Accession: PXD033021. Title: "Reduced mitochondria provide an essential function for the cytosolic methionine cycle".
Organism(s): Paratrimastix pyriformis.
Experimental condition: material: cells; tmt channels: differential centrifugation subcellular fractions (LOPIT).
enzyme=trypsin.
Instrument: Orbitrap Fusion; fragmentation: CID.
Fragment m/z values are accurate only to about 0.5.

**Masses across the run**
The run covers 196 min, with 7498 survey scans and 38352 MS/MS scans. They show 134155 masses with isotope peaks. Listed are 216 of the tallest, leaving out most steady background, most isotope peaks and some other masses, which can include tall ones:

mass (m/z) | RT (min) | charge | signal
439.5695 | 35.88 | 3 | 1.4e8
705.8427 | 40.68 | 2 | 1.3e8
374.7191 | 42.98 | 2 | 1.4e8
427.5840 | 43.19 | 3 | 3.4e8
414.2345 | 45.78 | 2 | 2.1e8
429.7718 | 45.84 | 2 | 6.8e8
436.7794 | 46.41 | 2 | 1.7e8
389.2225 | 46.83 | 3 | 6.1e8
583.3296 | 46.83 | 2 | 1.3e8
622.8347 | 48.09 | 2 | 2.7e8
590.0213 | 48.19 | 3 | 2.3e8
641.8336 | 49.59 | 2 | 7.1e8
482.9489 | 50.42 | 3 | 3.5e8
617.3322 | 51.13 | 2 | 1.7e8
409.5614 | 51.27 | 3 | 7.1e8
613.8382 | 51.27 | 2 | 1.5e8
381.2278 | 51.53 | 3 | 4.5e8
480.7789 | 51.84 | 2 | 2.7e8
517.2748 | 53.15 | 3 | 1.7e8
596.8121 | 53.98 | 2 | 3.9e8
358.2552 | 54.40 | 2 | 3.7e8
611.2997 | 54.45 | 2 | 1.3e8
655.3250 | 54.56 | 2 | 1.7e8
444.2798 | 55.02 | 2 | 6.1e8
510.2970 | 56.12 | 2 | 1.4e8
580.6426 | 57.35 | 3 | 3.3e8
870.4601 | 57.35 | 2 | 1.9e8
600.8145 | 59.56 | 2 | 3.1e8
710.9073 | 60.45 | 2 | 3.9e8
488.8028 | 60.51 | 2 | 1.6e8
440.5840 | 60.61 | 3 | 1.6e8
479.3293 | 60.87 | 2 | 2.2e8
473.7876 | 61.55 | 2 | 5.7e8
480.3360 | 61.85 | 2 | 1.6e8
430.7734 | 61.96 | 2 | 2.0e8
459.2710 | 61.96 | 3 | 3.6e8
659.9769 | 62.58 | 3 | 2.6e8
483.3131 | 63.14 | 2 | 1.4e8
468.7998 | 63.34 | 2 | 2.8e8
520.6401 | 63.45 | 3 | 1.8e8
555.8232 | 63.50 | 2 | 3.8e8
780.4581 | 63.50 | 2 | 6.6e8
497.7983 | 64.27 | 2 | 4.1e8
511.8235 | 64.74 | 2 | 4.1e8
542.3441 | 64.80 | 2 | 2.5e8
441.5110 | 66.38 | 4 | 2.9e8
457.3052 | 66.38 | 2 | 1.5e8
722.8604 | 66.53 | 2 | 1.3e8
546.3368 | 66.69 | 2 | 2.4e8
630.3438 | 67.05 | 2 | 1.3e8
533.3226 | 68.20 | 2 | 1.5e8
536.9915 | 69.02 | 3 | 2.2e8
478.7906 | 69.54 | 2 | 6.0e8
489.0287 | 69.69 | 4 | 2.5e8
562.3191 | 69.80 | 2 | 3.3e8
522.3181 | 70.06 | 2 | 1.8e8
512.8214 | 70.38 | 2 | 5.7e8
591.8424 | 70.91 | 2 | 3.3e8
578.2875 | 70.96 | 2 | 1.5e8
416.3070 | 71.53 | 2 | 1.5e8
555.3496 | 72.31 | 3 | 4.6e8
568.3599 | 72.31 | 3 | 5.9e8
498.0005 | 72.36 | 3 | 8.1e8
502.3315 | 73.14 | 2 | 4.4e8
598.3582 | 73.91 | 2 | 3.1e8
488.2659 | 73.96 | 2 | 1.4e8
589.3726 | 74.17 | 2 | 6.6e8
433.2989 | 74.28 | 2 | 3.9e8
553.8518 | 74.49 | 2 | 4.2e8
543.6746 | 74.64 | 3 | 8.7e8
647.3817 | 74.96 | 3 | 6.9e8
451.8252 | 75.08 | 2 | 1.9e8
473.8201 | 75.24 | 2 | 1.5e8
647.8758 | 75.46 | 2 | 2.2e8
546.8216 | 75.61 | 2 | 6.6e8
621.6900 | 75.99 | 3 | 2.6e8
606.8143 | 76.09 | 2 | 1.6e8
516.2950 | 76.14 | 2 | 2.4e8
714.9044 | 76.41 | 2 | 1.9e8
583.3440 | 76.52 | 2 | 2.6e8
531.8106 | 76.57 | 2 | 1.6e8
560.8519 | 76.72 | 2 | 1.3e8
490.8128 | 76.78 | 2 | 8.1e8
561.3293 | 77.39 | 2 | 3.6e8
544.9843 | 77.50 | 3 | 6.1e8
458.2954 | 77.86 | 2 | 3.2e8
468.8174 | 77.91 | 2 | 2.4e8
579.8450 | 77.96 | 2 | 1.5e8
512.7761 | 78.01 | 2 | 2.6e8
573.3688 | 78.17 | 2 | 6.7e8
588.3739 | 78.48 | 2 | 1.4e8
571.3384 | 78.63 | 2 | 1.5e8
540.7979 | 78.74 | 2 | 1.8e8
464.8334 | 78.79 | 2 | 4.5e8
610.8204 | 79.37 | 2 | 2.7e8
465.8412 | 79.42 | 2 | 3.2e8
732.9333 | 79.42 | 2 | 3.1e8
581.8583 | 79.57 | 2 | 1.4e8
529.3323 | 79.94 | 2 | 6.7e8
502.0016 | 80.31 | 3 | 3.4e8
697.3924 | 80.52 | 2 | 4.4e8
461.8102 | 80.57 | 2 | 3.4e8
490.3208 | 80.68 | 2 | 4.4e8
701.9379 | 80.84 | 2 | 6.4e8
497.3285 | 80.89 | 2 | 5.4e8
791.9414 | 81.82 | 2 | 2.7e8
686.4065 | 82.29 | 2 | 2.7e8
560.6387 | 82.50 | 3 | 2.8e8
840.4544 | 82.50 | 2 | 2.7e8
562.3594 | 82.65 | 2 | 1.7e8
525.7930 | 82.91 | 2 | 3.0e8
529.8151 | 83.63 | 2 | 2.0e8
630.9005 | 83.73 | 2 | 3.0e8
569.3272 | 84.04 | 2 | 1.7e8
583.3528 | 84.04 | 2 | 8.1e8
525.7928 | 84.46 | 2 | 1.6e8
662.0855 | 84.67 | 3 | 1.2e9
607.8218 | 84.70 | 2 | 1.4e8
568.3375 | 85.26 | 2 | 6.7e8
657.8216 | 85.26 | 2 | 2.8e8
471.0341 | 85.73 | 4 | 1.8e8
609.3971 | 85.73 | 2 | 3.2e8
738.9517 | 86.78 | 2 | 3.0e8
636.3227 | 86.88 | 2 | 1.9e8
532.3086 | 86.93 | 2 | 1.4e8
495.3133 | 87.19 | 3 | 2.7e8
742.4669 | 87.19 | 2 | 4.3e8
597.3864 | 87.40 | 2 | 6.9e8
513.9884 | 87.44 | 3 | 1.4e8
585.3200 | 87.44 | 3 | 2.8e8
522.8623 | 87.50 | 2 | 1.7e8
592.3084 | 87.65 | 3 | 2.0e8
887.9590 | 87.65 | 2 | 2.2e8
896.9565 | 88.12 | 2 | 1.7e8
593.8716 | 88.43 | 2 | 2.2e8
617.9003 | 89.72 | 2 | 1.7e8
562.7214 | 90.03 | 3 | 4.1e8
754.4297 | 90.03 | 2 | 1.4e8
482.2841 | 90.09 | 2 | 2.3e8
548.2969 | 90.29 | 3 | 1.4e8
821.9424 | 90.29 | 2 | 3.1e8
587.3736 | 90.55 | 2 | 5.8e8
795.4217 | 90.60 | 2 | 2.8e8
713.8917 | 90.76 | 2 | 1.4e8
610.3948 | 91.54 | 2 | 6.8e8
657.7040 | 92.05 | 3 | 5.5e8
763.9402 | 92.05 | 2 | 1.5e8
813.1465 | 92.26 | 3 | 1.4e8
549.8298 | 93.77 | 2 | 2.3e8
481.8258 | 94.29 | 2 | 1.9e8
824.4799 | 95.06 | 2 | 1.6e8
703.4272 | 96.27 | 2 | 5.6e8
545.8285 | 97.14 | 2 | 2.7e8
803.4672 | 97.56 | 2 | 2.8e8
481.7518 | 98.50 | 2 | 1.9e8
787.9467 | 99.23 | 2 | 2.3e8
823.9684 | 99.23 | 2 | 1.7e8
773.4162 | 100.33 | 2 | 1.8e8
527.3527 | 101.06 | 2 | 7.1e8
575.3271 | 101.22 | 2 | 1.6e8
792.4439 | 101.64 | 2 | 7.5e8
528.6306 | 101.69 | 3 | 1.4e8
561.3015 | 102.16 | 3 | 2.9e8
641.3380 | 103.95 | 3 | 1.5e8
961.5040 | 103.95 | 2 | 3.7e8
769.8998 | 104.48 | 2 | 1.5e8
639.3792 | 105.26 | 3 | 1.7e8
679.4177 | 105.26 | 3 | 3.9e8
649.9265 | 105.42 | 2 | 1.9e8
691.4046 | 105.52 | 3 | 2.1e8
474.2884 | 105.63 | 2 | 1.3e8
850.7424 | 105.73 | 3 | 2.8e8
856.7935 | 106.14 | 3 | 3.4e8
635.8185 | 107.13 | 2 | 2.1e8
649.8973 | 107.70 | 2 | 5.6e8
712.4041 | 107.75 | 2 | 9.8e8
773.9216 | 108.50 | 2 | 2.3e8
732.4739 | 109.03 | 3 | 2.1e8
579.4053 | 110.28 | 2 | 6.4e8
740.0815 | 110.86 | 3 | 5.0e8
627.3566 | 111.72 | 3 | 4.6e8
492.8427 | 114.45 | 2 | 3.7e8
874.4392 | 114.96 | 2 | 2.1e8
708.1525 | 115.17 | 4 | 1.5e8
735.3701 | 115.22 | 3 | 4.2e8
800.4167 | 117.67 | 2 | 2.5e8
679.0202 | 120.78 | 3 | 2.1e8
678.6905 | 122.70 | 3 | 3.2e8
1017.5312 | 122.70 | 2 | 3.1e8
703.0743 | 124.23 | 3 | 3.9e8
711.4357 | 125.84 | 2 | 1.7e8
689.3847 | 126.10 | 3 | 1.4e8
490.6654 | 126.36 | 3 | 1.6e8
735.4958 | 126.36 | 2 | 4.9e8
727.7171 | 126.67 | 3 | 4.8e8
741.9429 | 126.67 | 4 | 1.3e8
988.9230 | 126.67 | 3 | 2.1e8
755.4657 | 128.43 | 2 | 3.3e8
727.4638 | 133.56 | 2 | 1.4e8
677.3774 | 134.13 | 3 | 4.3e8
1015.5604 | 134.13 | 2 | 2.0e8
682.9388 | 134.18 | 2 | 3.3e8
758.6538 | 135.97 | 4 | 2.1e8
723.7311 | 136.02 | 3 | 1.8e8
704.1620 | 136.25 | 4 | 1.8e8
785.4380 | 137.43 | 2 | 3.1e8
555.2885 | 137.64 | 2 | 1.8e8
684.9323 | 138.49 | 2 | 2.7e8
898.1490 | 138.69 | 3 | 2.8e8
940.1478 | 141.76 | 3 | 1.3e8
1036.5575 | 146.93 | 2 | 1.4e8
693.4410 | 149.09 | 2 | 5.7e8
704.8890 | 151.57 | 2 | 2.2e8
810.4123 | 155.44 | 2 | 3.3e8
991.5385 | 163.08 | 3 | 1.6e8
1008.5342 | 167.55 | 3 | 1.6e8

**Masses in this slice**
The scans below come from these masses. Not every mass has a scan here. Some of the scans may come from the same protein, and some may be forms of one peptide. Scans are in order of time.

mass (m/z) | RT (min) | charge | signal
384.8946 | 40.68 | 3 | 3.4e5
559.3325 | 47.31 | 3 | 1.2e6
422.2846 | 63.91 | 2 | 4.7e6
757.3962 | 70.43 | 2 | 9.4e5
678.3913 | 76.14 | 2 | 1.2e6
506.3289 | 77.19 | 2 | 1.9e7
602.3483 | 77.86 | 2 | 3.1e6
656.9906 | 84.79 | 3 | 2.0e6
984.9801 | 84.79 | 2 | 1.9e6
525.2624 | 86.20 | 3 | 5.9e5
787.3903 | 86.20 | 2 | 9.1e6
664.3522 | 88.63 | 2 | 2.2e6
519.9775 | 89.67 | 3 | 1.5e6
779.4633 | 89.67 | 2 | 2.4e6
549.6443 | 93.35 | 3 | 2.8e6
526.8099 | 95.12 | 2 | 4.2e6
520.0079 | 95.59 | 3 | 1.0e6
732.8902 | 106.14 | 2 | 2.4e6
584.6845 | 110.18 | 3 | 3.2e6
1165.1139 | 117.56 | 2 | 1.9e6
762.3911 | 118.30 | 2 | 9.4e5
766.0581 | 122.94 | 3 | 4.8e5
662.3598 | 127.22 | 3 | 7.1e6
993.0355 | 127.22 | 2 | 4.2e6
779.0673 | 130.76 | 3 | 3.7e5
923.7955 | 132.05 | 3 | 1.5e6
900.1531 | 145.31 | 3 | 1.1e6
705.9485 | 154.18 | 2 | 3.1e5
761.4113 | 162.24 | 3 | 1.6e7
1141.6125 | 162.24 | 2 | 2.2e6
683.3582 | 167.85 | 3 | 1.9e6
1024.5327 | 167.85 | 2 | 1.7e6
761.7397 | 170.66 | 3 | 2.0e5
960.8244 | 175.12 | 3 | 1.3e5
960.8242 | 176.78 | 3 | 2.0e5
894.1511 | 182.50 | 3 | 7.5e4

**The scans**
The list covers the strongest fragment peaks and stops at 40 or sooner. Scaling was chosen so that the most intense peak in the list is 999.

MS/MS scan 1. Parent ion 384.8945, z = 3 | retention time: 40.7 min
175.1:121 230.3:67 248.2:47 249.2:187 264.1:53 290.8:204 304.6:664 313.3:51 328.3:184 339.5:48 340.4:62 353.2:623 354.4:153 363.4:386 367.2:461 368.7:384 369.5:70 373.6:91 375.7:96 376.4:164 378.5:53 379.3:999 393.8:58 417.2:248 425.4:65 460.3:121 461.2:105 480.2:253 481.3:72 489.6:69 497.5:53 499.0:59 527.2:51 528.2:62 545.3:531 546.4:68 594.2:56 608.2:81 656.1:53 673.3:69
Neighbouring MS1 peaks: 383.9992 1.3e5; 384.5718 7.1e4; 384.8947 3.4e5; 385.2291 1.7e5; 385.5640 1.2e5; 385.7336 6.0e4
Fragment assignments: y1 175.1, y3 417.2, y4 545.3, y5 673.3, y6^2 393.8, b1 367.2, b2 480.2, b3 608.2, b3^2 304.6, b4^2 368.7, b5^2 425.4, y4-H2O 527.2, y4-H2O^2 264.1, y5-H2O^2 328.3, p-H2O^3 379.3, b2 iso1 481.3, y4 iso1 546.4
Putative IDs:
1) (+229.16)-HLQQLER, probability 99%
Source protein: Autophagy protein Apg6 (PAPYR_7786, A0ABQ8UEJ9)

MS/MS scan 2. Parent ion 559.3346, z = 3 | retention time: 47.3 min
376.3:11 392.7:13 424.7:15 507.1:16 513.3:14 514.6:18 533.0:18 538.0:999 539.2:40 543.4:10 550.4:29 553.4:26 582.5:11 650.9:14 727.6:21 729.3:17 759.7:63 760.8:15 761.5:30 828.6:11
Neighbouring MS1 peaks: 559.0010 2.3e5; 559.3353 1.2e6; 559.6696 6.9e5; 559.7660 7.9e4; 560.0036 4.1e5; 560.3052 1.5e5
Fragment assignments: b5-H2O^2 538.0, p-H2O^3 553.4
Putative IDs:
1) (+229.16)-NM(+15.99)K(+229.16)PFAHK(+229.16), probability 85%
2) another sequence or form, probability 15%
Source protein: Class I SAM-dependent methyltransferase (PAPYR_8574, A0ABQ8UD19)

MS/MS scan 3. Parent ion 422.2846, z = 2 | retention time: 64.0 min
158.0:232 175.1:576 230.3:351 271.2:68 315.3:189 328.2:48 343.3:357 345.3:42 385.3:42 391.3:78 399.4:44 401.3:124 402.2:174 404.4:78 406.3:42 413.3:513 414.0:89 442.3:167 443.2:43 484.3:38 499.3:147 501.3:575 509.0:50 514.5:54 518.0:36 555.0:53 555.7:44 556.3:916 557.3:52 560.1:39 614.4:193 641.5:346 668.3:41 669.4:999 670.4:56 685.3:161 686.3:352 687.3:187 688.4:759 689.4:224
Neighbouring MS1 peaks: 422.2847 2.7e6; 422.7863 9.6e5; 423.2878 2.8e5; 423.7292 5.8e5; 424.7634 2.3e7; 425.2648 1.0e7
Fragment assignments: nothing assigned
Putative IDs: no reliable match

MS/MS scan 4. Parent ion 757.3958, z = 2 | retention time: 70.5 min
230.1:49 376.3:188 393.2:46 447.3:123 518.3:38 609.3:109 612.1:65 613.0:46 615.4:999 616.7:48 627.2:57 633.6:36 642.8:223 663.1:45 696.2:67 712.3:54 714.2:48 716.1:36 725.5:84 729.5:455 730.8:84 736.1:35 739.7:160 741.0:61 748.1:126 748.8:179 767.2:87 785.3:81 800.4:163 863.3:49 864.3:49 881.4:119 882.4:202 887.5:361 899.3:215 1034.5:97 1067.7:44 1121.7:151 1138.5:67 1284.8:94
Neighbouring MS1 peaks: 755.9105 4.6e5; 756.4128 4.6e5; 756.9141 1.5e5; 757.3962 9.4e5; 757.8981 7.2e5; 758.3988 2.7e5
Fragment assignments: y1 376.3, y2 447.3, y3 518.3, y4 615.4, y5 729.5, y6 800.4, y7 887.5, y8 1034.5, y9 1121.7, y10 1284.8, y10^2 642.8, b2 230.1, b3 393.2, b5 627.2, b6 714.2, b7 785.3, b8 899.3, b11 1138.5, y5-NH3 712.3, b5-H2O 609.3, b6-H2O 696.2, b7-H2O 767.2, b8-H2O 881.4, b8-NH3 882.4, p-H2O^2 748.1
Putative IDs:
1) TQYSFSANPAAK(+229.16), probability 99%
Source protein: formate--tetrahydrofolate ligase (PAPYR_5307, A0ABQ8UMU2)

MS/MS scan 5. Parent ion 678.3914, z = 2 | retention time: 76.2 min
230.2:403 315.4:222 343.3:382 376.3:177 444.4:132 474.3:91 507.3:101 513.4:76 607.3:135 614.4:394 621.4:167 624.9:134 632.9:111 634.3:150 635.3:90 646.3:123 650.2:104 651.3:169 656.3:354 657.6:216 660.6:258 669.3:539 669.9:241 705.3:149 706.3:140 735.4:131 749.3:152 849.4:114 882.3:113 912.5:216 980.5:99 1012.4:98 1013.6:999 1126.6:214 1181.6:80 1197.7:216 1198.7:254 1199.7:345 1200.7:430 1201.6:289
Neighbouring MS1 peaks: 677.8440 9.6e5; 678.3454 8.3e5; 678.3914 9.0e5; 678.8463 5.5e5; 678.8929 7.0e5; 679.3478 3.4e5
Fragment assignments: y1 376.3, y2 507.3, y3 621.4, y4 749.3, y5 912.5, y6 1013.6, b1 343.3, b2 444.4, b3 607.3, b4 735.4, b5 849.4, b6 980.5, a1 315.4, p-H2O^2 669.3
Putative IDs:
1) (+229.16)-ITYQNMK(+229.16), probability 99%
Source protein: Rabl2a protein (PAPYR_4185, A0ABQ8ULU1)

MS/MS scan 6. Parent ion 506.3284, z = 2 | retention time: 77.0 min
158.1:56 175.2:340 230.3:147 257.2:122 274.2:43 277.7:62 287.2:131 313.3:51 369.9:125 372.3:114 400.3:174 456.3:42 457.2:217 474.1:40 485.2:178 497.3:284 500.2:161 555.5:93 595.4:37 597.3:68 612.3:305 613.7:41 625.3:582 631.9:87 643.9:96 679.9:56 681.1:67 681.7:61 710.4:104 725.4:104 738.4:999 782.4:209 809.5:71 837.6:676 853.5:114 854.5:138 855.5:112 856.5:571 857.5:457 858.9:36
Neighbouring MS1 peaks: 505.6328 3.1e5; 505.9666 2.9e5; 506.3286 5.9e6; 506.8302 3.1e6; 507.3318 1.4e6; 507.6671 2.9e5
Fragment assignments: y1 175.2, y2 274.2, y5 555.5, y6 612.3, y7 725.4, b1 287.2, b2 400.3, b3 457.2, b5 625.3, b6 738.4, b7 837.6, y1-NH3 158.1, y2-NH3 257.2, y6-NH3 595.4, a2 372.3, a5 597.3, a6 710.4, a7 809.5, p-H2O^2 497.3
Putative IDs:
1) (+229.16)-GLGPALVR, probability 90%
Source protein: Ribonucleases P/MRP protein subunit RPP25 (PAPYR_6540, A0ABQ8UJH5)

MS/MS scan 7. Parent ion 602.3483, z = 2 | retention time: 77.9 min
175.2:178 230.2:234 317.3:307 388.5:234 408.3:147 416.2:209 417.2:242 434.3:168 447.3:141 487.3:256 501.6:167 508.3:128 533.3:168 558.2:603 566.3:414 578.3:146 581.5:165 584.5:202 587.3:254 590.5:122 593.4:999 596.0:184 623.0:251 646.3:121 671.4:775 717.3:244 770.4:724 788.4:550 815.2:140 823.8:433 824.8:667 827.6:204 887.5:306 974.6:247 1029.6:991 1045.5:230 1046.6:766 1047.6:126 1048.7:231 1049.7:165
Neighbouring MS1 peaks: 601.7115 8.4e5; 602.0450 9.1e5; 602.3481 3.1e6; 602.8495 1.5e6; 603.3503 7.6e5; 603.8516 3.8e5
Fragment assignments: y1 175.2, y4 434.3, y5 533.3, y6 646.3, y7 717.3, y8 788.4, y9 887.5, b1 317.3, b2 416.2, b3 487.3, b4 558.2, b5 671.4, b6 770.4, b7 827.6, b9 1029.6, y4-NH3 417.2, p-H2O^2 593.4
Putative IDs:
1) (+229.16)-SVAALVGSDR, probability 99%
Source protein: BAR domain-containing protein (PAPYR_800, A0ABQ8UUI1)

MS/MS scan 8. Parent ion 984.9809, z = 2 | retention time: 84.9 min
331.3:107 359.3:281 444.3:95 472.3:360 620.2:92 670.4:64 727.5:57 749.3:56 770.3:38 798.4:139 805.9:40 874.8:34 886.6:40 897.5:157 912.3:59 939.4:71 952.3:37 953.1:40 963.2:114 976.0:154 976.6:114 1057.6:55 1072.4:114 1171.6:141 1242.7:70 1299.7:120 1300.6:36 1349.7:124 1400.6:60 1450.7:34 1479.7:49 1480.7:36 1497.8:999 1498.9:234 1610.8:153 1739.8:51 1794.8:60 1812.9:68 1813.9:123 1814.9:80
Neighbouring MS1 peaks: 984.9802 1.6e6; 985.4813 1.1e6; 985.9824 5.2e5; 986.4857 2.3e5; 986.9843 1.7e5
Fragment assignments: y5 620.2, y6 749.3, y7 912.3, y8 1072.4, y9 1171.6, y10 1242.7, y11 1299.7, y12 1400.6, y13 1497.8, y14 1610.8, y14^2 805.9, b1 359.3, b2 472.3, b4 670.4, b5 727.5, b6 798.4, b7 897.5, b8 1057.6, b10 1349.7, b11 1450.7, b14 1794.8, y13-H2O 1479.7, a1 331.3, a2 444.3, a6 770.3, p-H2O^2 976.0, y11 iso1 1300.6, y13 iso1 1498.9
Putative IDs:
1) (+229.16)-ELPTGAVC(+57.02)YETSQER, probability 99%
Source protein: tRNA (Guanine-N(7)-)-methyltransferase subunit TRM82 (PAPYR_9392, A0ABQ8U8L1)

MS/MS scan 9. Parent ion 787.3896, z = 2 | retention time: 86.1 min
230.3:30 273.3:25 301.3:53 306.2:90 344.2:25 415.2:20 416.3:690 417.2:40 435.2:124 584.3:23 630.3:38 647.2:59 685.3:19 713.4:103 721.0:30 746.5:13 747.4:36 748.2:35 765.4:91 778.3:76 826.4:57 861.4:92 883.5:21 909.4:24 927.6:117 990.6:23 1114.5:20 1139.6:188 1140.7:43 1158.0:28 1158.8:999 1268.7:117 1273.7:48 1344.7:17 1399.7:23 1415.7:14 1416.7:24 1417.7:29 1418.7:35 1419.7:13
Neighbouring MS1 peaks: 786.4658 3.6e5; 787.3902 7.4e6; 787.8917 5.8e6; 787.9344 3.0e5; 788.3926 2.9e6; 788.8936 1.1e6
Fragment assignments: y2 306.2, y3 435.2, y5 647.2, y7 861.4, y8 990.6, y10 1158.8, y11 1273.7, b1 301.3, b2 416.3, b4 584.3, b5 713.4, b6 826.4, b7 927.6, b9 1139.6, b10 1268.7, b11 1399.7, y5-NH3 630.3, b7-H2O 909.4, a1 273.3
Putative IDs:
1) (+229.16)-ADPAELTPDEMR, probability 99%
Source protein: formate--tetrahydrofolate ligase (PAPYR_5307, A0ABQ8UMU2)

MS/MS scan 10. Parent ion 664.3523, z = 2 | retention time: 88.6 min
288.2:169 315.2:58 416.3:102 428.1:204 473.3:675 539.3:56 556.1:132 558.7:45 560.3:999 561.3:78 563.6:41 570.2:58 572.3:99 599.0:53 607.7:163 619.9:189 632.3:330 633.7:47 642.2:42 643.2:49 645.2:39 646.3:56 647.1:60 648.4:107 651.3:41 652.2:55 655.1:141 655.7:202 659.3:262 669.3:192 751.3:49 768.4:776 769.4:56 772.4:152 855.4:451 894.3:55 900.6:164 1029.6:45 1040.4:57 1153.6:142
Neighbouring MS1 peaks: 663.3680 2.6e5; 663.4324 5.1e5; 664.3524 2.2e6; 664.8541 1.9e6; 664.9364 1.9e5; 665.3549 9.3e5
Fragment assignments: y2 288.2, y3 416.3, y4 473.3, y5 560.3, y6 659.3, y7 772.4, y8 900.6, y9 1029.6, y10^2 572.3, y11^2 607.7, b4 428.1, b5 556.1, b6 669.3, b7 768.4, b8 855.4, b10 1040.4, b11 1153.6, b5-NH3 539.3, b6-H2O 651.3, b6-NH3 652.2, b7-NH3 751.3, b9-H2O 894.3, y5 iso1 561.3, b7 iso1 769.4
Putative IDs:
1) (+42.01)-AANEQLVSGQLR, probability 99%
Source protein: BAR domain-containing protein (PAPYR_800, A0ABQ8UUI1)

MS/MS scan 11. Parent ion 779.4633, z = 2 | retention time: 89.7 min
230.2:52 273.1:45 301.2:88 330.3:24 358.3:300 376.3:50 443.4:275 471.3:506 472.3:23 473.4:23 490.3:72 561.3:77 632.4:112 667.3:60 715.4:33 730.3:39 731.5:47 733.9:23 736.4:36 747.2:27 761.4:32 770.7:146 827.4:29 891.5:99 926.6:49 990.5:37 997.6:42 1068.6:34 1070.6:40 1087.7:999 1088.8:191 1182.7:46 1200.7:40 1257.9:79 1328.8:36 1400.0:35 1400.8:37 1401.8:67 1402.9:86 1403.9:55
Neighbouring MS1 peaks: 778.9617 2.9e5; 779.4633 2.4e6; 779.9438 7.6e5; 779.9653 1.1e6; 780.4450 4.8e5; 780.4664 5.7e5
Fragment assignments: y1 376.3, y2 490.3, y3 561.3, y4 632.4, y5 731.5, y6 891.5, y7 990.5, y8 1087.7, y9 1200.7, y10 1257.9, b1 301.2, b2 358.3, b3 471.3, b5 667.3, b6 827.4, b7 926.6, b8 997.6, b9 1068.6, b10 1182.7, y8-NH3 1070.6, a1 273.1, a2 330.3, a3 443.4, p-H2O^2 770.7, y8 iso1 1088.8
Putative IDs:
1) (+229.16)-AGIPVC(+57.02)VAANK(+229.16), probability 99%
Source protein: Rabl2a protein (PAPYR_4185, A0ABQ8ULU1)

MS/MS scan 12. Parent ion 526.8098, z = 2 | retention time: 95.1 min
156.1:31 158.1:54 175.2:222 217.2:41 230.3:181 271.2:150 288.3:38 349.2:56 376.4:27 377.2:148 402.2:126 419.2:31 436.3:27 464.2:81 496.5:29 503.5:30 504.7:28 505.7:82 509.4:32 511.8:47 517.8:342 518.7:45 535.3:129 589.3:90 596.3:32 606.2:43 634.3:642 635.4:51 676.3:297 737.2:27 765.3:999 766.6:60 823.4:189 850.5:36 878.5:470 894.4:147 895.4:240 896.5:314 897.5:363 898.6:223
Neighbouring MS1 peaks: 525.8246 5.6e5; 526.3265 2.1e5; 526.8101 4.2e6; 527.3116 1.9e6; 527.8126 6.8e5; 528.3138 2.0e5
Fragment assignments: y1 175.2, y2 288.3, y3 419.2, y5 589.3, y6 676.3, b1 377.2, b2 464.2, b3 535.3, b4 634.3, b5 765.3, b6 878.5, y1-NH3 158.1, y2-NH3 271.2, y3-NH3 402.2, a1 349.2, a2 436.3, a6 850.5, p-H2O^2 517.8, b4 iso1 635.4
Putative IDs:
1) (+229.16)-FSAVMLR, probability 99%
Source protein: formate--tetrahydrofolate ligase (PAPYR_5307, A0ABQ8UMU2)

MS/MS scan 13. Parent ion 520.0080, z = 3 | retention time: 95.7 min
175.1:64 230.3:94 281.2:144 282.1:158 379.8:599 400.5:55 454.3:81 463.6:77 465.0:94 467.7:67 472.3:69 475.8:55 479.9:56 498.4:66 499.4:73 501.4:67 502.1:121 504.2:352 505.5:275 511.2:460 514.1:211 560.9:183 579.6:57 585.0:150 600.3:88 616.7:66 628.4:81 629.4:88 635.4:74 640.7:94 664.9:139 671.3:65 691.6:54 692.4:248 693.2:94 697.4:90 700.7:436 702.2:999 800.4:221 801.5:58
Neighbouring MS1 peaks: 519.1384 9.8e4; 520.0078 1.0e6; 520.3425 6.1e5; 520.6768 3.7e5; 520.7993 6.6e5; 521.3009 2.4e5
Fragment assignments: y1 175.1, y4^2 379.8, y6^2 479.9, y9^2 629.4, b3 501.4, b4 600.3, b5 671.3, b6 800.4, b9^2 692.4, y3-NH3 628.4, b6 iso1 801.5
Putative IDs:
1) (+229.16)-AVTVAEILK(+229.16)R, probability 99%
Source protein: Ribonucleases P/MRP protein subunit RPP25 (PAPYR_6540, A0ABQ8UJH5)

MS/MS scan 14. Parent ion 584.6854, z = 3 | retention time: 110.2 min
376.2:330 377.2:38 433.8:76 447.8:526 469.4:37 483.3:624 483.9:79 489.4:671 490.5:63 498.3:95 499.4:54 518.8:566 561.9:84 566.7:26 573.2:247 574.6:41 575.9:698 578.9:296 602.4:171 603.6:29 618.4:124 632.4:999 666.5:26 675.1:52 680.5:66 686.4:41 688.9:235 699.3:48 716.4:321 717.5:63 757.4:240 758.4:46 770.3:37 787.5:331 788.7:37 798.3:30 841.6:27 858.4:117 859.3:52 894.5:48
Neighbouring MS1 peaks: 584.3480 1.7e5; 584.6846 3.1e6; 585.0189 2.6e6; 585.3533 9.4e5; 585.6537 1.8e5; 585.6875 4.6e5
Fragment assignments: y1 376.2, y2 489.4, y3 602.4, y4 716.4, y5 787.5, y6 858.4, y7^2 498.3, b3 573.2, b4 686.4, b5 757.4, b6 894.5, b6^2 447.8, b7^2 483.3, b8^2 518.8, b9^2 575.9, b10^2 632.4, b11^2 688.9, p-H2O^3 578.9, y1 iso1 377.2, y2 iso1 490.5, y3 iso1 603.6, y4 iso1 717.5, b5 iso1 758.4, y6 iso1 859.3
Putative IDs:
1) (+229.16)-DIDIAHAANLIK(+229.16), probability 99%
Source protein: formate--tetrahydrofolate ligase (PAPYR_5307, A0ABQ8UMU2)

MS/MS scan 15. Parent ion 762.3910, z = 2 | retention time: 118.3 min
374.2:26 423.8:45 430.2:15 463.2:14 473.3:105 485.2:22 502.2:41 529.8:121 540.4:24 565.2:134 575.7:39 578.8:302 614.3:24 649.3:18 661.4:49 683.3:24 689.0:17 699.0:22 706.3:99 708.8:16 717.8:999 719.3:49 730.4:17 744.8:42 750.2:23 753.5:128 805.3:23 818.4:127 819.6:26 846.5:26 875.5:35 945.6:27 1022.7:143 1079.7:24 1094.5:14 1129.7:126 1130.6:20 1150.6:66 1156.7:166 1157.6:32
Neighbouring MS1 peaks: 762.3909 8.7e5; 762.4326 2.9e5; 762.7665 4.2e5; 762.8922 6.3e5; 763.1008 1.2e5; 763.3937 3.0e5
Fragment assignments: y4 374.2, y6 502.2, y7 649.3, y8 706.3, y9 805.3, b4 719.3, b5 818.4, b6 875.5, b8 1079.7, b9 1150.6, y6-NH3 485.2, p-H2O^2 753.5
Putative IDs:
1) (+229.16)-TVC(+57.02)EVGFGAGNLA, probability 99%
Source protein: Class I SAM-dependent methyltransferase (PAPYR_8574, A0ABQ8UD19)

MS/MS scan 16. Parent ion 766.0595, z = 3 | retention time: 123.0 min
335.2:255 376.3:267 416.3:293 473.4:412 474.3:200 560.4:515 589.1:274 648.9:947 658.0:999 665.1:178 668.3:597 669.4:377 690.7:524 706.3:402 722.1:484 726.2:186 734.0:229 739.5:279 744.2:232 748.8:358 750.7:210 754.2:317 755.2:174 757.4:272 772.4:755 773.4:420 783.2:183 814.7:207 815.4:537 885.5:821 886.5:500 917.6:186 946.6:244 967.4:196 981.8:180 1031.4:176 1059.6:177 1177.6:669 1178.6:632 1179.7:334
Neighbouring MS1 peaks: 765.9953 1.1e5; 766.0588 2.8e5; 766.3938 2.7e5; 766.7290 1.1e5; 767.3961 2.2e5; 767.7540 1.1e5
Fragment assignments: y2 335.2, y5 668.3, y8 967.4, y10 1177.6, y10^2 589.1, y11^2 658.0, y12^2 706.3, b2 416.3, b5 772.4, b6 885.5, b8^2 560.4, b11^2 722.1, b12^2 757.4, b13^2 815.4, b16^2 981.8, b5 iso1 773.4, b6 iso1 886.5
Putative IDs:
1) (+229.16)-ADQLDIPHPLIADFGEC(+57.02)R, probability 99%
Source protein: Protein kinase domain-containing protein (PAPYR_1311, A0ABQ8USM6)

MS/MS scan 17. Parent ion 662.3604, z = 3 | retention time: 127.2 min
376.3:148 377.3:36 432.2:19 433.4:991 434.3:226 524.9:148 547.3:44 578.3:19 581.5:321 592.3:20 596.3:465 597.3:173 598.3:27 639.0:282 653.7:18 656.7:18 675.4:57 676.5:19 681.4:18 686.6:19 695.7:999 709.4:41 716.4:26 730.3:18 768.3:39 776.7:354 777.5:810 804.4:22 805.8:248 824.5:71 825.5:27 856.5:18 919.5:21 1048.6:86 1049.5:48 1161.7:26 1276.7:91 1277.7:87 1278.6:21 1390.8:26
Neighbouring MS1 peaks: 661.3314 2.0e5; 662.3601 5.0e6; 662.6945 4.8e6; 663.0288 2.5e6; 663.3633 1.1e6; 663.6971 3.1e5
Fragment assignments: y1 376.3, y2 433.4, y3 596.3, y4 709.4, y5 824.5, y11^2 776.7, b3 547.3, b4 675.4, b5 804.4, b6 919.5, b7 1048.6, b8 1161.7, b8^2 581.5, b9 1276.7, b9^2 639.0, b10^2 695.7, b12^2 805.8, y3-H2O 578.3, b7^2 or y7-H2O^2 524.9, y3 iso1 597.3, b4 iso1 676.5, y5 iso1 825.5, b7 iso1 1049.5, b9 iso1 1277.7
Putative IDs:
1) (+229.16)-FGIQEDEIDLYGK(+229.16), probability 99%
Source protein: formate--tetrahydrofolate ligase (PAPYR_5307, A0ABQ8UMU2)

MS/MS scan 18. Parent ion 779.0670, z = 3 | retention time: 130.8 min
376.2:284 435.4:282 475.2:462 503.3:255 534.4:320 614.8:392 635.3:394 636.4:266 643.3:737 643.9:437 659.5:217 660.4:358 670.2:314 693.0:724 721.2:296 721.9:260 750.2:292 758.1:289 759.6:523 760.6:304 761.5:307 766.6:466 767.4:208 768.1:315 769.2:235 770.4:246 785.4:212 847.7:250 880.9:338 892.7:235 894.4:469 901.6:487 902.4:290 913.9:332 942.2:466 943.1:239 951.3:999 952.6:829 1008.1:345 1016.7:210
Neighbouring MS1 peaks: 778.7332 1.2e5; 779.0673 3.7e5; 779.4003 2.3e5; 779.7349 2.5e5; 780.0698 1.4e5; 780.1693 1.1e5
Fragment assignments: y3 435.4, y4 534.4, y5 635.3, y8 894.4, y15^2 761.5, b3 503.3, b10^2 614.8, b11^2 643.3, b12^2 693.0, b13^2 721.2, b14^2 750.2, b15^2 785.4, b17^2 901.6, y13-H2O^2 659.5, b17-H2O^2 892.7, a3 475.2, y9 or b18^2 951.3
Putative IDs:
1) (+229.16)-SGEPLTADDLGVGGAMTVLM(+15.99)R, probability 90%
Source protein: formate--tetrahydrofolate ligase (PAPYR_5307, A0ABQ8UMU2)

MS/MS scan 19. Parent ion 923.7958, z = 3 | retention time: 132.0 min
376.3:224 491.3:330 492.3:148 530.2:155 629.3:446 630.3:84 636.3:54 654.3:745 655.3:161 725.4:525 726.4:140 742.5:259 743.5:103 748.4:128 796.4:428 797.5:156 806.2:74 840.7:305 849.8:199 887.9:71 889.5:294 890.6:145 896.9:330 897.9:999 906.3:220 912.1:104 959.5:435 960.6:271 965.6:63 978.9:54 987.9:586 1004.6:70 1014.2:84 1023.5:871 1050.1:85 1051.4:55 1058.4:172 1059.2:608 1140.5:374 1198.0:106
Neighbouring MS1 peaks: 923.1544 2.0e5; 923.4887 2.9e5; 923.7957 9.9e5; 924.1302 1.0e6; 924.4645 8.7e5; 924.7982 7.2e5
Fragment assignments: y1 376.3, y2 491.3, y3 654.3, y4 725.4, y5 796.4, y6 959.5, b3 530.2, b4 629.3, b5 742.5, b6 889.5, b7 1004.6, b11^2 748.4, b12^2 806.2, b13^2 849.8, b14^2 906.3, b15^2 987.9, b16^2 1023.5, b17^2 1058.4, b18^2 1140.5, b19^2 1198.0, y3-H2O 636.3, b14-H2O^2 896.9, b16-H2O^2 or y15^2 1014.2, y2 iso1 492.3, b4 iso1 630.3, y3 iso1 655.3, y4 iso1 726.4, b5 iso1 743.5, y5 iso1 797.5, b6 iso1 890.6, y6 iso1 960.6
Putative IDs:
1) (+229.16)-NSVVLFDDM(+15.99)QTDSLYAAYDK(+229.16), probability 99%
Source protein: Class I SAM-dependent methyltransferase (PAPYR_8574, A0ABQ8UD19)

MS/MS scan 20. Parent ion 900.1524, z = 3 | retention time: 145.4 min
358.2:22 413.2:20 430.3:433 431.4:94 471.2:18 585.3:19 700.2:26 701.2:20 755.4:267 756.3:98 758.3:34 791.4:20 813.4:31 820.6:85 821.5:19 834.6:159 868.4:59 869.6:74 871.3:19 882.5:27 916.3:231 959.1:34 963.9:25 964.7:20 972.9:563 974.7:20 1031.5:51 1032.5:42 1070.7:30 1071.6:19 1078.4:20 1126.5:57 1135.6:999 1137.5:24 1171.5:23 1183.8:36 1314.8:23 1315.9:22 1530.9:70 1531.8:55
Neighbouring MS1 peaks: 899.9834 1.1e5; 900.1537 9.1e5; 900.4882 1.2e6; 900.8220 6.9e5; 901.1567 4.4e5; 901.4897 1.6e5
Fragment assignments: y4 430.3, y7 755.4, y8 868.4, y9 1031.5, y13^2 758.3, b1 358.2, b2 471.2, b5 813.4, b8 1070.7, b10 1314.8, b12 1530.9, b13^2 834.6, b14^2 916.3, b15^2 972.9, y4-NH3 413.2, y4 iso1 431.4, y7 iso1 756.3, y9 iso1 1032.5, b8 iso1 1071.6, b10 iso1 1315.9, b12 iso1 1531.8
Putative IDs:
1) (+229.16)-QLTQIGSLLMTDHYIPLDPASR, probability 99%
Source protein: Ribonucleases P/MRP protein subunit RPP25 (PAPYR_6540, A0ABQ8UJH5)

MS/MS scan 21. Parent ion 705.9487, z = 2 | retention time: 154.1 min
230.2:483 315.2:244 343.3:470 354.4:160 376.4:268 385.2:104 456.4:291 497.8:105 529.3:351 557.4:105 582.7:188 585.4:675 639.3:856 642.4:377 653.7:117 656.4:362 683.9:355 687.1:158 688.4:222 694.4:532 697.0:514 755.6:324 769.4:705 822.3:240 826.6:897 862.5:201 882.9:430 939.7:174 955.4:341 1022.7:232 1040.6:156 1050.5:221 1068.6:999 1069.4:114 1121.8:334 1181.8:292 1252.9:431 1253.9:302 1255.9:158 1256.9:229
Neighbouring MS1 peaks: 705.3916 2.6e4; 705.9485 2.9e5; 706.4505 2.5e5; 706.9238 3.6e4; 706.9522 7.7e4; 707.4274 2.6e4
Fragment assignments: y5 529.3, y6 642.4, y7 755.6, y8 826.6, y9 955.4, y10 1068.6, b1 343.3, b2 456.4, b3 585.4, b4 656.4, b5 769.4, b7 939.7, b8 1040.6, b8-H2O 1022.7, b9-H2O 1121.8, a1 315.2, a3 557.4, p-H2O^2 697.0
Putative IDs:
1) (+229.16)-ILEALLGTVPR, probability 99%
Source protein: P-loop nucleoside triphosphate hydrolase superfamily protein (PAPYR_2633, A0ABQ8UPS1)

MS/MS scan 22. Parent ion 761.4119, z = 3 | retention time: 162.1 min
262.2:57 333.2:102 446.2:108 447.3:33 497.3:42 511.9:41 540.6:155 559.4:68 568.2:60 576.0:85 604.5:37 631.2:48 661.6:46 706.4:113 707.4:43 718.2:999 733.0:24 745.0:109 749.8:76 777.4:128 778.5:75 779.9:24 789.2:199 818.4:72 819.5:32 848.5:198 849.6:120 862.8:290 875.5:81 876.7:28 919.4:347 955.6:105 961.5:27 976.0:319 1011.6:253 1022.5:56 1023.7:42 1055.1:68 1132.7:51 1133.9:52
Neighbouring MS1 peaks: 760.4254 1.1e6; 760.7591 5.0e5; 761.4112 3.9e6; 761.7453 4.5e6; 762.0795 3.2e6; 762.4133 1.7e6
Compared with scan 15, this peptide measures about 758.45 Da heavier. The peaks in common include scan 15's b5 and b6. Shifted by that mass: that scan's y4 to 1132.7 (y11 here).
Fragment assignments: y2 262.2, y3 333.2, y4 446.2, y5 559.4, y6 706.4, y7 777.4, y8 848.5, y9 961.5, y11 1132.7, y15^2 733.0, b5 818.4, b6 875.5, b7 1022.5, b8^2 540.6, b9^2 576.0, b10^2 604.5, b12^2 718.2, b14^2 789.2, b15^2 862.8, b16^2 919.4, b17^2 976.0, b14-H2O^2 779.9, y4 iso1 447.3, y6 iso1 707.4, y7 iso1 778.5, b5 iso1 819.5, y8 iso1 849.6, b6 iso1 876.7, b7 iso1 1023.7
Putative IDs:
1) (+229.16)-TVC(+57.02)EVGFGAGNLAAFLLASR, probability 99%
Source protein: Class I SAM-dependent methyltransferase (PAPYR_8574, A0ABQ8UD19)

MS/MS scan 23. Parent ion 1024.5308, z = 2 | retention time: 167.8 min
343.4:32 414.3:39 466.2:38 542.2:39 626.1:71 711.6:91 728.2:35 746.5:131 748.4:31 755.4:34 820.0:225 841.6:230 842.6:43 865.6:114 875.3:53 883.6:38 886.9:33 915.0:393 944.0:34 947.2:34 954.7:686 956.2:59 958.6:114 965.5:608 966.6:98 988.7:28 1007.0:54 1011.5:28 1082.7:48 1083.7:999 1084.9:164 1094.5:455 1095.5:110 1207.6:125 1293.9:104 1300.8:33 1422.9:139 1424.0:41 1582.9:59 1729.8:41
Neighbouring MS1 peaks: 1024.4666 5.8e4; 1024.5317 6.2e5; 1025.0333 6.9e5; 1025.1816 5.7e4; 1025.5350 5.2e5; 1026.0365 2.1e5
Fragment assignments: y4 466.2, y6 755.4, y8 965.5, y9 1094.5, y10 1207.6, b1 343.4, b2 414.3, b6 841.6, b7 954.7, b8 1083.7, b10 1293.9, b11 1422.9, b12 1582.9, b13 1729.8, b5-NH3 711.6, b6 iso1 842.6, y8 iso1 966.6, b8 iso1 1084.9, y9 iso1 1095.5, b11 iso1 1424.0
Putative IDs:
1) (+229.16)-LAQEGIIEPLEC(+57.02)FVSN, probability 99%
Source protein: Class I SAM-dependent methyltransferase (PAPYR_8574, A0ABQ8UD19)

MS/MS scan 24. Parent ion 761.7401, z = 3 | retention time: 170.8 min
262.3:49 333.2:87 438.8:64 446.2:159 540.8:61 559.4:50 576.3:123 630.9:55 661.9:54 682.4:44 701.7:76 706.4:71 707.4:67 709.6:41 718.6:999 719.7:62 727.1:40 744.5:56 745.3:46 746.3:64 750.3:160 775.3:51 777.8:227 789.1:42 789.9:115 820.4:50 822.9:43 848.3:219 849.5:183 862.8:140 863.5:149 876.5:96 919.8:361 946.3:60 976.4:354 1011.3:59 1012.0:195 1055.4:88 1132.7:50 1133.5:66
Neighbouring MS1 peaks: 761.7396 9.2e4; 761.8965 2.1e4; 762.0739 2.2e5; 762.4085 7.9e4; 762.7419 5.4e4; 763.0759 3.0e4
Fragment assignments: nothing assigned
Putative IDs: unidentified

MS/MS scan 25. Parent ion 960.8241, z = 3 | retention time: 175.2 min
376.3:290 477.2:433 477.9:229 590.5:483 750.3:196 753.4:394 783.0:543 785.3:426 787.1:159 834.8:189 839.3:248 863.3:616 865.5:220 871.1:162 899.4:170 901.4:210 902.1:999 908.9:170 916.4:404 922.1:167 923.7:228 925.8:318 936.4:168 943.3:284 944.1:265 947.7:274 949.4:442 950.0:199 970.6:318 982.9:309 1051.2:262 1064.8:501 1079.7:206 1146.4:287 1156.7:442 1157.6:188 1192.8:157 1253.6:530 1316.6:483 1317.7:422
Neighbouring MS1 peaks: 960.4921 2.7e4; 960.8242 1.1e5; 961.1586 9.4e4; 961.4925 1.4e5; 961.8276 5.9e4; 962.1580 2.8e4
Fragment assignments: y1 376.3, y2 477.2, y3 590.5, y4 753.4, y5 916.4, y6 1079.7, y7 1192.8, y10^2 783.0, y11^2 863.3, b6 839.3, b7 970.6, b8 1156.7, b9 1316.6, b13^2 901.4, b14^2 982.9, b15^2 1064.8, b16^2 1146.4, y5-NH3 899.4, b8 iso1 1157.6, b9 iso1 1317.7
Putative IDs:
1) (+229.16)-DPIGNIMWC(+57.02)PM(+15.99)QLYYYITK(+229.16), probability 99%
Source protein: Class I SAM-dependent methyltransferase (PAPYR_8574, A0ABQ8UD19)

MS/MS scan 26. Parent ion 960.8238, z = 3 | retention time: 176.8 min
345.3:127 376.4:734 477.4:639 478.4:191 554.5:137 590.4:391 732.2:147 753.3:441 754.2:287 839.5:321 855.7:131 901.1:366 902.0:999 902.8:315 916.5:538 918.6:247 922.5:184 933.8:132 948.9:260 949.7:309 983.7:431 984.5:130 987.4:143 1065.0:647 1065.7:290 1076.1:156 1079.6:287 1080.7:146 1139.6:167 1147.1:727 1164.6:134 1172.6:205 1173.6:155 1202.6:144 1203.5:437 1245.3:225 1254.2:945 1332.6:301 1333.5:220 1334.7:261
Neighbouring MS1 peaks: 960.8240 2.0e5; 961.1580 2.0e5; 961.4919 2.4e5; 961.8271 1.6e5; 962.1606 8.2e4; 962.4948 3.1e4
The same precursor as scan 25, but 2 min later. A modification may sit on another residue here, which would move the fragments between the two sites. Recurring here: scan 25's b6, b15^2, y1, y2, y3, y4, y5 and y6.
Fragment assignments: y1 376.4, y2 477.4, y3 590.4, y4 753.3, y5 916.5, y6 1079.6, b1 345.3, b6 839.5, b8 1172.6, b9 1332.6, b15^2 1065.0, b17^2 1202.6, y2 iso1 478.4, y6 iso1 1080.7, b8 iso1 1173.6, b9 iso1 1333.5
Putative IDs:
1) (+229.16)-DPIGNIM(+15.99)WC(+57.02)PMQLYYYITK(+229.16), probability 95%
Source protein: Class I SAM-dependent methyltransferase (PAPYR_8574, A0ABQ8UD19)

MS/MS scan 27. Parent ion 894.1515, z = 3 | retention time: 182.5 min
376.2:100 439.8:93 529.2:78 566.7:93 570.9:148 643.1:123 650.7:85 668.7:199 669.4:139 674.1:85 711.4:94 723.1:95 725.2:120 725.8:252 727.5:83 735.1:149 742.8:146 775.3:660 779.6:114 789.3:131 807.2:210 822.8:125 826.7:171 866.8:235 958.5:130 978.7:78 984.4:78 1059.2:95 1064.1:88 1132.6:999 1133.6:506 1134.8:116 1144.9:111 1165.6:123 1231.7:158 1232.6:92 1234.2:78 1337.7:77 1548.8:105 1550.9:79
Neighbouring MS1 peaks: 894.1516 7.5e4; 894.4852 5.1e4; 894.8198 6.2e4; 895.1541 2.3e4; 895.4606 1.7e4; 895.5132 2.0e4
Fragment assignments: y9 1132.6, y9^2 566.7, y10 1231.7, y18^2 984.4, b5 826.7, b11^2 668.7, b12^2 725.8, b13 1548.8, b13^2 775.3, y6-H2O 789.3, y6 or y14-NH3^2 807.2, y9 iso1 1133.6, y10 iso1 1232.6
Putative IDs:
1) (+229.16)-LIEQLAGPLGDLVPDLC(+57.02)AC(+57.02)LQR, probability 60%
2) another sequence or form, probability 40%
Source protein: P-loop nucleoside triphosphate hydrolase superfamily protein (PAPYR_2633, A0ABQ8UPS1), if the peptide is right

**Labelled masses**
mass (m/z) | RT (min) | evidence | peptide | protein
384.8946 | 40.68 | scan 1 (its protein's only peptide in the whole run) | (+229.16)-HLQQLER | Autophagy protein Apg6 (A0ABQ8UEJ9) (rests on one peptide)
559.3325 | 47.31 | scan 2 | (+229.16)-NM(+15.99)K(+229.16)PFAHK(+229.16) | Class I SAM-dependent methyltransferase (A0ABQ8UD19)
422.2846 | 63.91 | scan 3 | unlabelled | -
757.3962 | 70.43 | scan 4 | TQYSFSANPAAK(+229.16) | formate--tetrahydrofolate ligase (A0ABQ8UMU2)
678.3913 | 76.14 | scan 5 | (+229.16)-ITYQNMK(+229.16) | Rabl2a protein (A0ABQ8ULU1)
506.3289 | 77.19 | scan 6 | (+229.16)-GLGPALVR | Ribonucleases P/MRP protein subunit RPP25 (A0ABQ8UJH5)
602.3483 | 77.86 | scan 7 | (+229.16)-SVAALVGSDR | BAR domain-containing protein (A0ABQ8UUI1)
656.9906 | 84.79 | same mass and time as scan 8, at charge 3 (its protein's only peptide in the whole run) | (+229.16)-ELPTGAVC(+57.02)YETSQER | tRNA (Guanine-N(7)-)-methyltransferase subunit TRM82 (A0ABQ8U8L1) (rests on one peptide)
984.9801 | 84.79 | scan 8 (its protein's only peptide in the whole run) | (+229.16)-ELPTGAVC(+57.02)YETSQER | tRNA (Guanine-N(7)-)-methyltransferase subunit TRM82 (A0ABQ8U8L1) (rests on one peptide)
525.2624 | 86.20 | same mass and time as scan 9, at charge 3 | (+229.16)-ADPAELTPDEMR | formate--tetrahydrofolate ligase (A0ABQ8UMU2)
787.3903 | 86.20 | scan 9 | (+229.16)-ADPAELTPDEMR | formate--tetrahydrofolate ligase (A0ABQ8UMU2)
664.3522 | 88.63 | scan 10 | (+42.01)-AANEQLVSGQLR | BAR domain-containing protein (A0ABQ8UUI1)
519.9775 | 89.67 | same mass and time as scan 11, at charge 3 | (+229.16)-AGIPVC(+57.02)VAANK(+229.16) | Rabl2a protein (A0ABQ8ULU1)
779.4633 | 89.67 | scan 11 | (+229.16)-AGIPVC(+57.02)VAANK(+229.16) | Rabl2a protein (A0ABQ8ULU1)
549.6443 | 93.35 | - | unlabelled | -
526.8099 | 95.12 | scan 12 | (+229.16)-FSAVMLR | formate--tetrahydrofolate ligase (A0ABQ8UMU2)
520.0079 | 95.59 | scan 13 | (+229.16)-AVTVAEILK(+229.16)R | Ribonucleases P/MRP protein subunit RPP25 (A0ABQ8UJH5)
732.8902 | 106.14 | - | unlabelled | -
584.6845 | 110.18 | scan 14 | (+229.16)-DIDIAHAANLIK(+229.16) | formate--tetrahydrofolate ligase (A0ABQ8UMU2)
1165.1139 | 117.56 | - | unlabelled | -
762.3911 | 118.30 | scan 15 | (+229.16)-TVC(+57.02)EVGFGAGNLA | Class I SAM-dependent methyltransferase (A0ABQ8UD19)
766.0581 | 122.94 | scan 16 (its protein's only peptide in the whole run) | (+229.16)-ADQLDIPHPLIADFGEC(+57.02)R | Protein kinase domain-containing protein (A0ABQ8USM6) (rests on one peptide)
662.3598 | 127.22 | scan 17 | (+229.16)-FGIQEDEIDLYGK(+229.16) | formate--tetrahydrofolate ligase (A0ABQ8UMU2)
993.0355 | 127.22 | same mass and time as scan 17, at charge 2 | (+229.16)-FGIQEDEIDLYGK(+229.16) | formate--tetrahydrofolate ligase (A0ABQ8UMU2)
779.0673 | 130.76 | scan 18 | (+229.16)-SGEPLTADDLGVGGAMTVLM(+15.99)R | formate--tetrahydrofolate ligase (A0ABQ8UMU2)
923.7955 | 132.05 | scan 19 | (+229.16)-NSVVLFDDM(+15.99)QTDSLYAAYDK(+229.16) | Class I SAM-dependent methyltransferase (A0ABQ8UD19)
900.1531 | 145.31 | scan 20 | (+229.16)-QLTQIGSLLMTDHYIPLDPASR | Ribonucleases P/MRP protein subunit RPP25 (A0ABQ8UJH5)
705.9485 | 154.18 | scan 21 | (+229.16)-ILEALLGTVPR | P-loop nucleoside triphosphate hydrolase superfamily protein (A0ABQ8UPS1)
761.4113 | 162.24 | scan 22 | (+229.16)-TVC(+57.02)EVGFGAGNLAAFLLASR | Class I SAM-dependent methyltransferase (A0ABQ8UD19)
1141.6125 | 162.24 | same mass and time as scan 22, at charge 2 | (+229.16)-TVC(+57.02)EVGFGAGNLAAFLLASR | Class I SAM-dependent methyltransferase (A0ABQ8UD19)
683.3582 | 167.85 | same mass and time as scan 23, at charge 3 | (+229.16)-LAQEGIIEPLEC(+57.02)FVSN | Class I SAM-dependent methyltransferase (A0ABQ8UD19)
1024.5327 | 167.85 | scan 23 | (+229.16)-LAQEGIIEPLEC(+57.02)FVSN | Class I SAM-dependent methyltransferase (A0ABQ8UD19)
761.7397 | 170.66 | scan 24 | unlabelled | -
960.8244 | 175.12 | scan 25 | (+229.16)-DPIGNIMWC(+57.02)PM(+15.99)QLYYYITK(+229.16) | Class I SAM-dependent methyltransferase (A0ABQ8UD19)
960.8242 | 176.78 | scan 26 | (+229.16)-DPIGNIM(+15.99)WC(+57.02)PMQLYYYITK(+229.16) | Class I SAM-dependent methyltransferase (A0ABQ8UD19)
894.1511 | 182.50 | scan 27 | (+229.16)-LIEQLAGPLGDLVPDLC(+57.02)AC(+57.02)LQR (uncertain) | P-loop nucleoside triphosphate hydrolase superfamily protein (A0ABQ8UPS1), if the peptide is right

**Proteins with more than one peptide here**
- Scans 2, 15, 19, 22, 23, 25 and 26: 6 peptides of Class I SAM-dependent methyltransferase (PAPYR_8574, A0ABQ8UD19). These scans cover residues 119-137, 145-164 and 232-275 of its 295 residues.
- Scans 4, 9, 12, 14, 17 and 18: 6 peptides of formate--tetrahydrofolate ligase (PAPYR_5307, A0ABQ8UMU2). These scans cover residues 8-19, 27-39, 179-185, 195-206, 286-306 and 571-582 of its 639 residues.
- Scans 5 and 11: 2 peptides of Rabl2a protein (PAPYR_4185, A0ABQ8ULU1). These scans cover residues 95-101 and 112-122 of its 242 residues.
- Scans 6, 13 and 20: 3 peptides of Ribonucleases P/MRP protein subunit RPP25 (PAPYR_6540, A0ABQ8UJH5). These scans cover residues 63-80 and 86-107 of its 266 residues.
- Scans 7 and 10: 2 peptides of BAR domain-containing protein (PAPYR_800, A0ABQ8UUI1). These scans cover residues 2-13 and 146-155 of its 288 residues.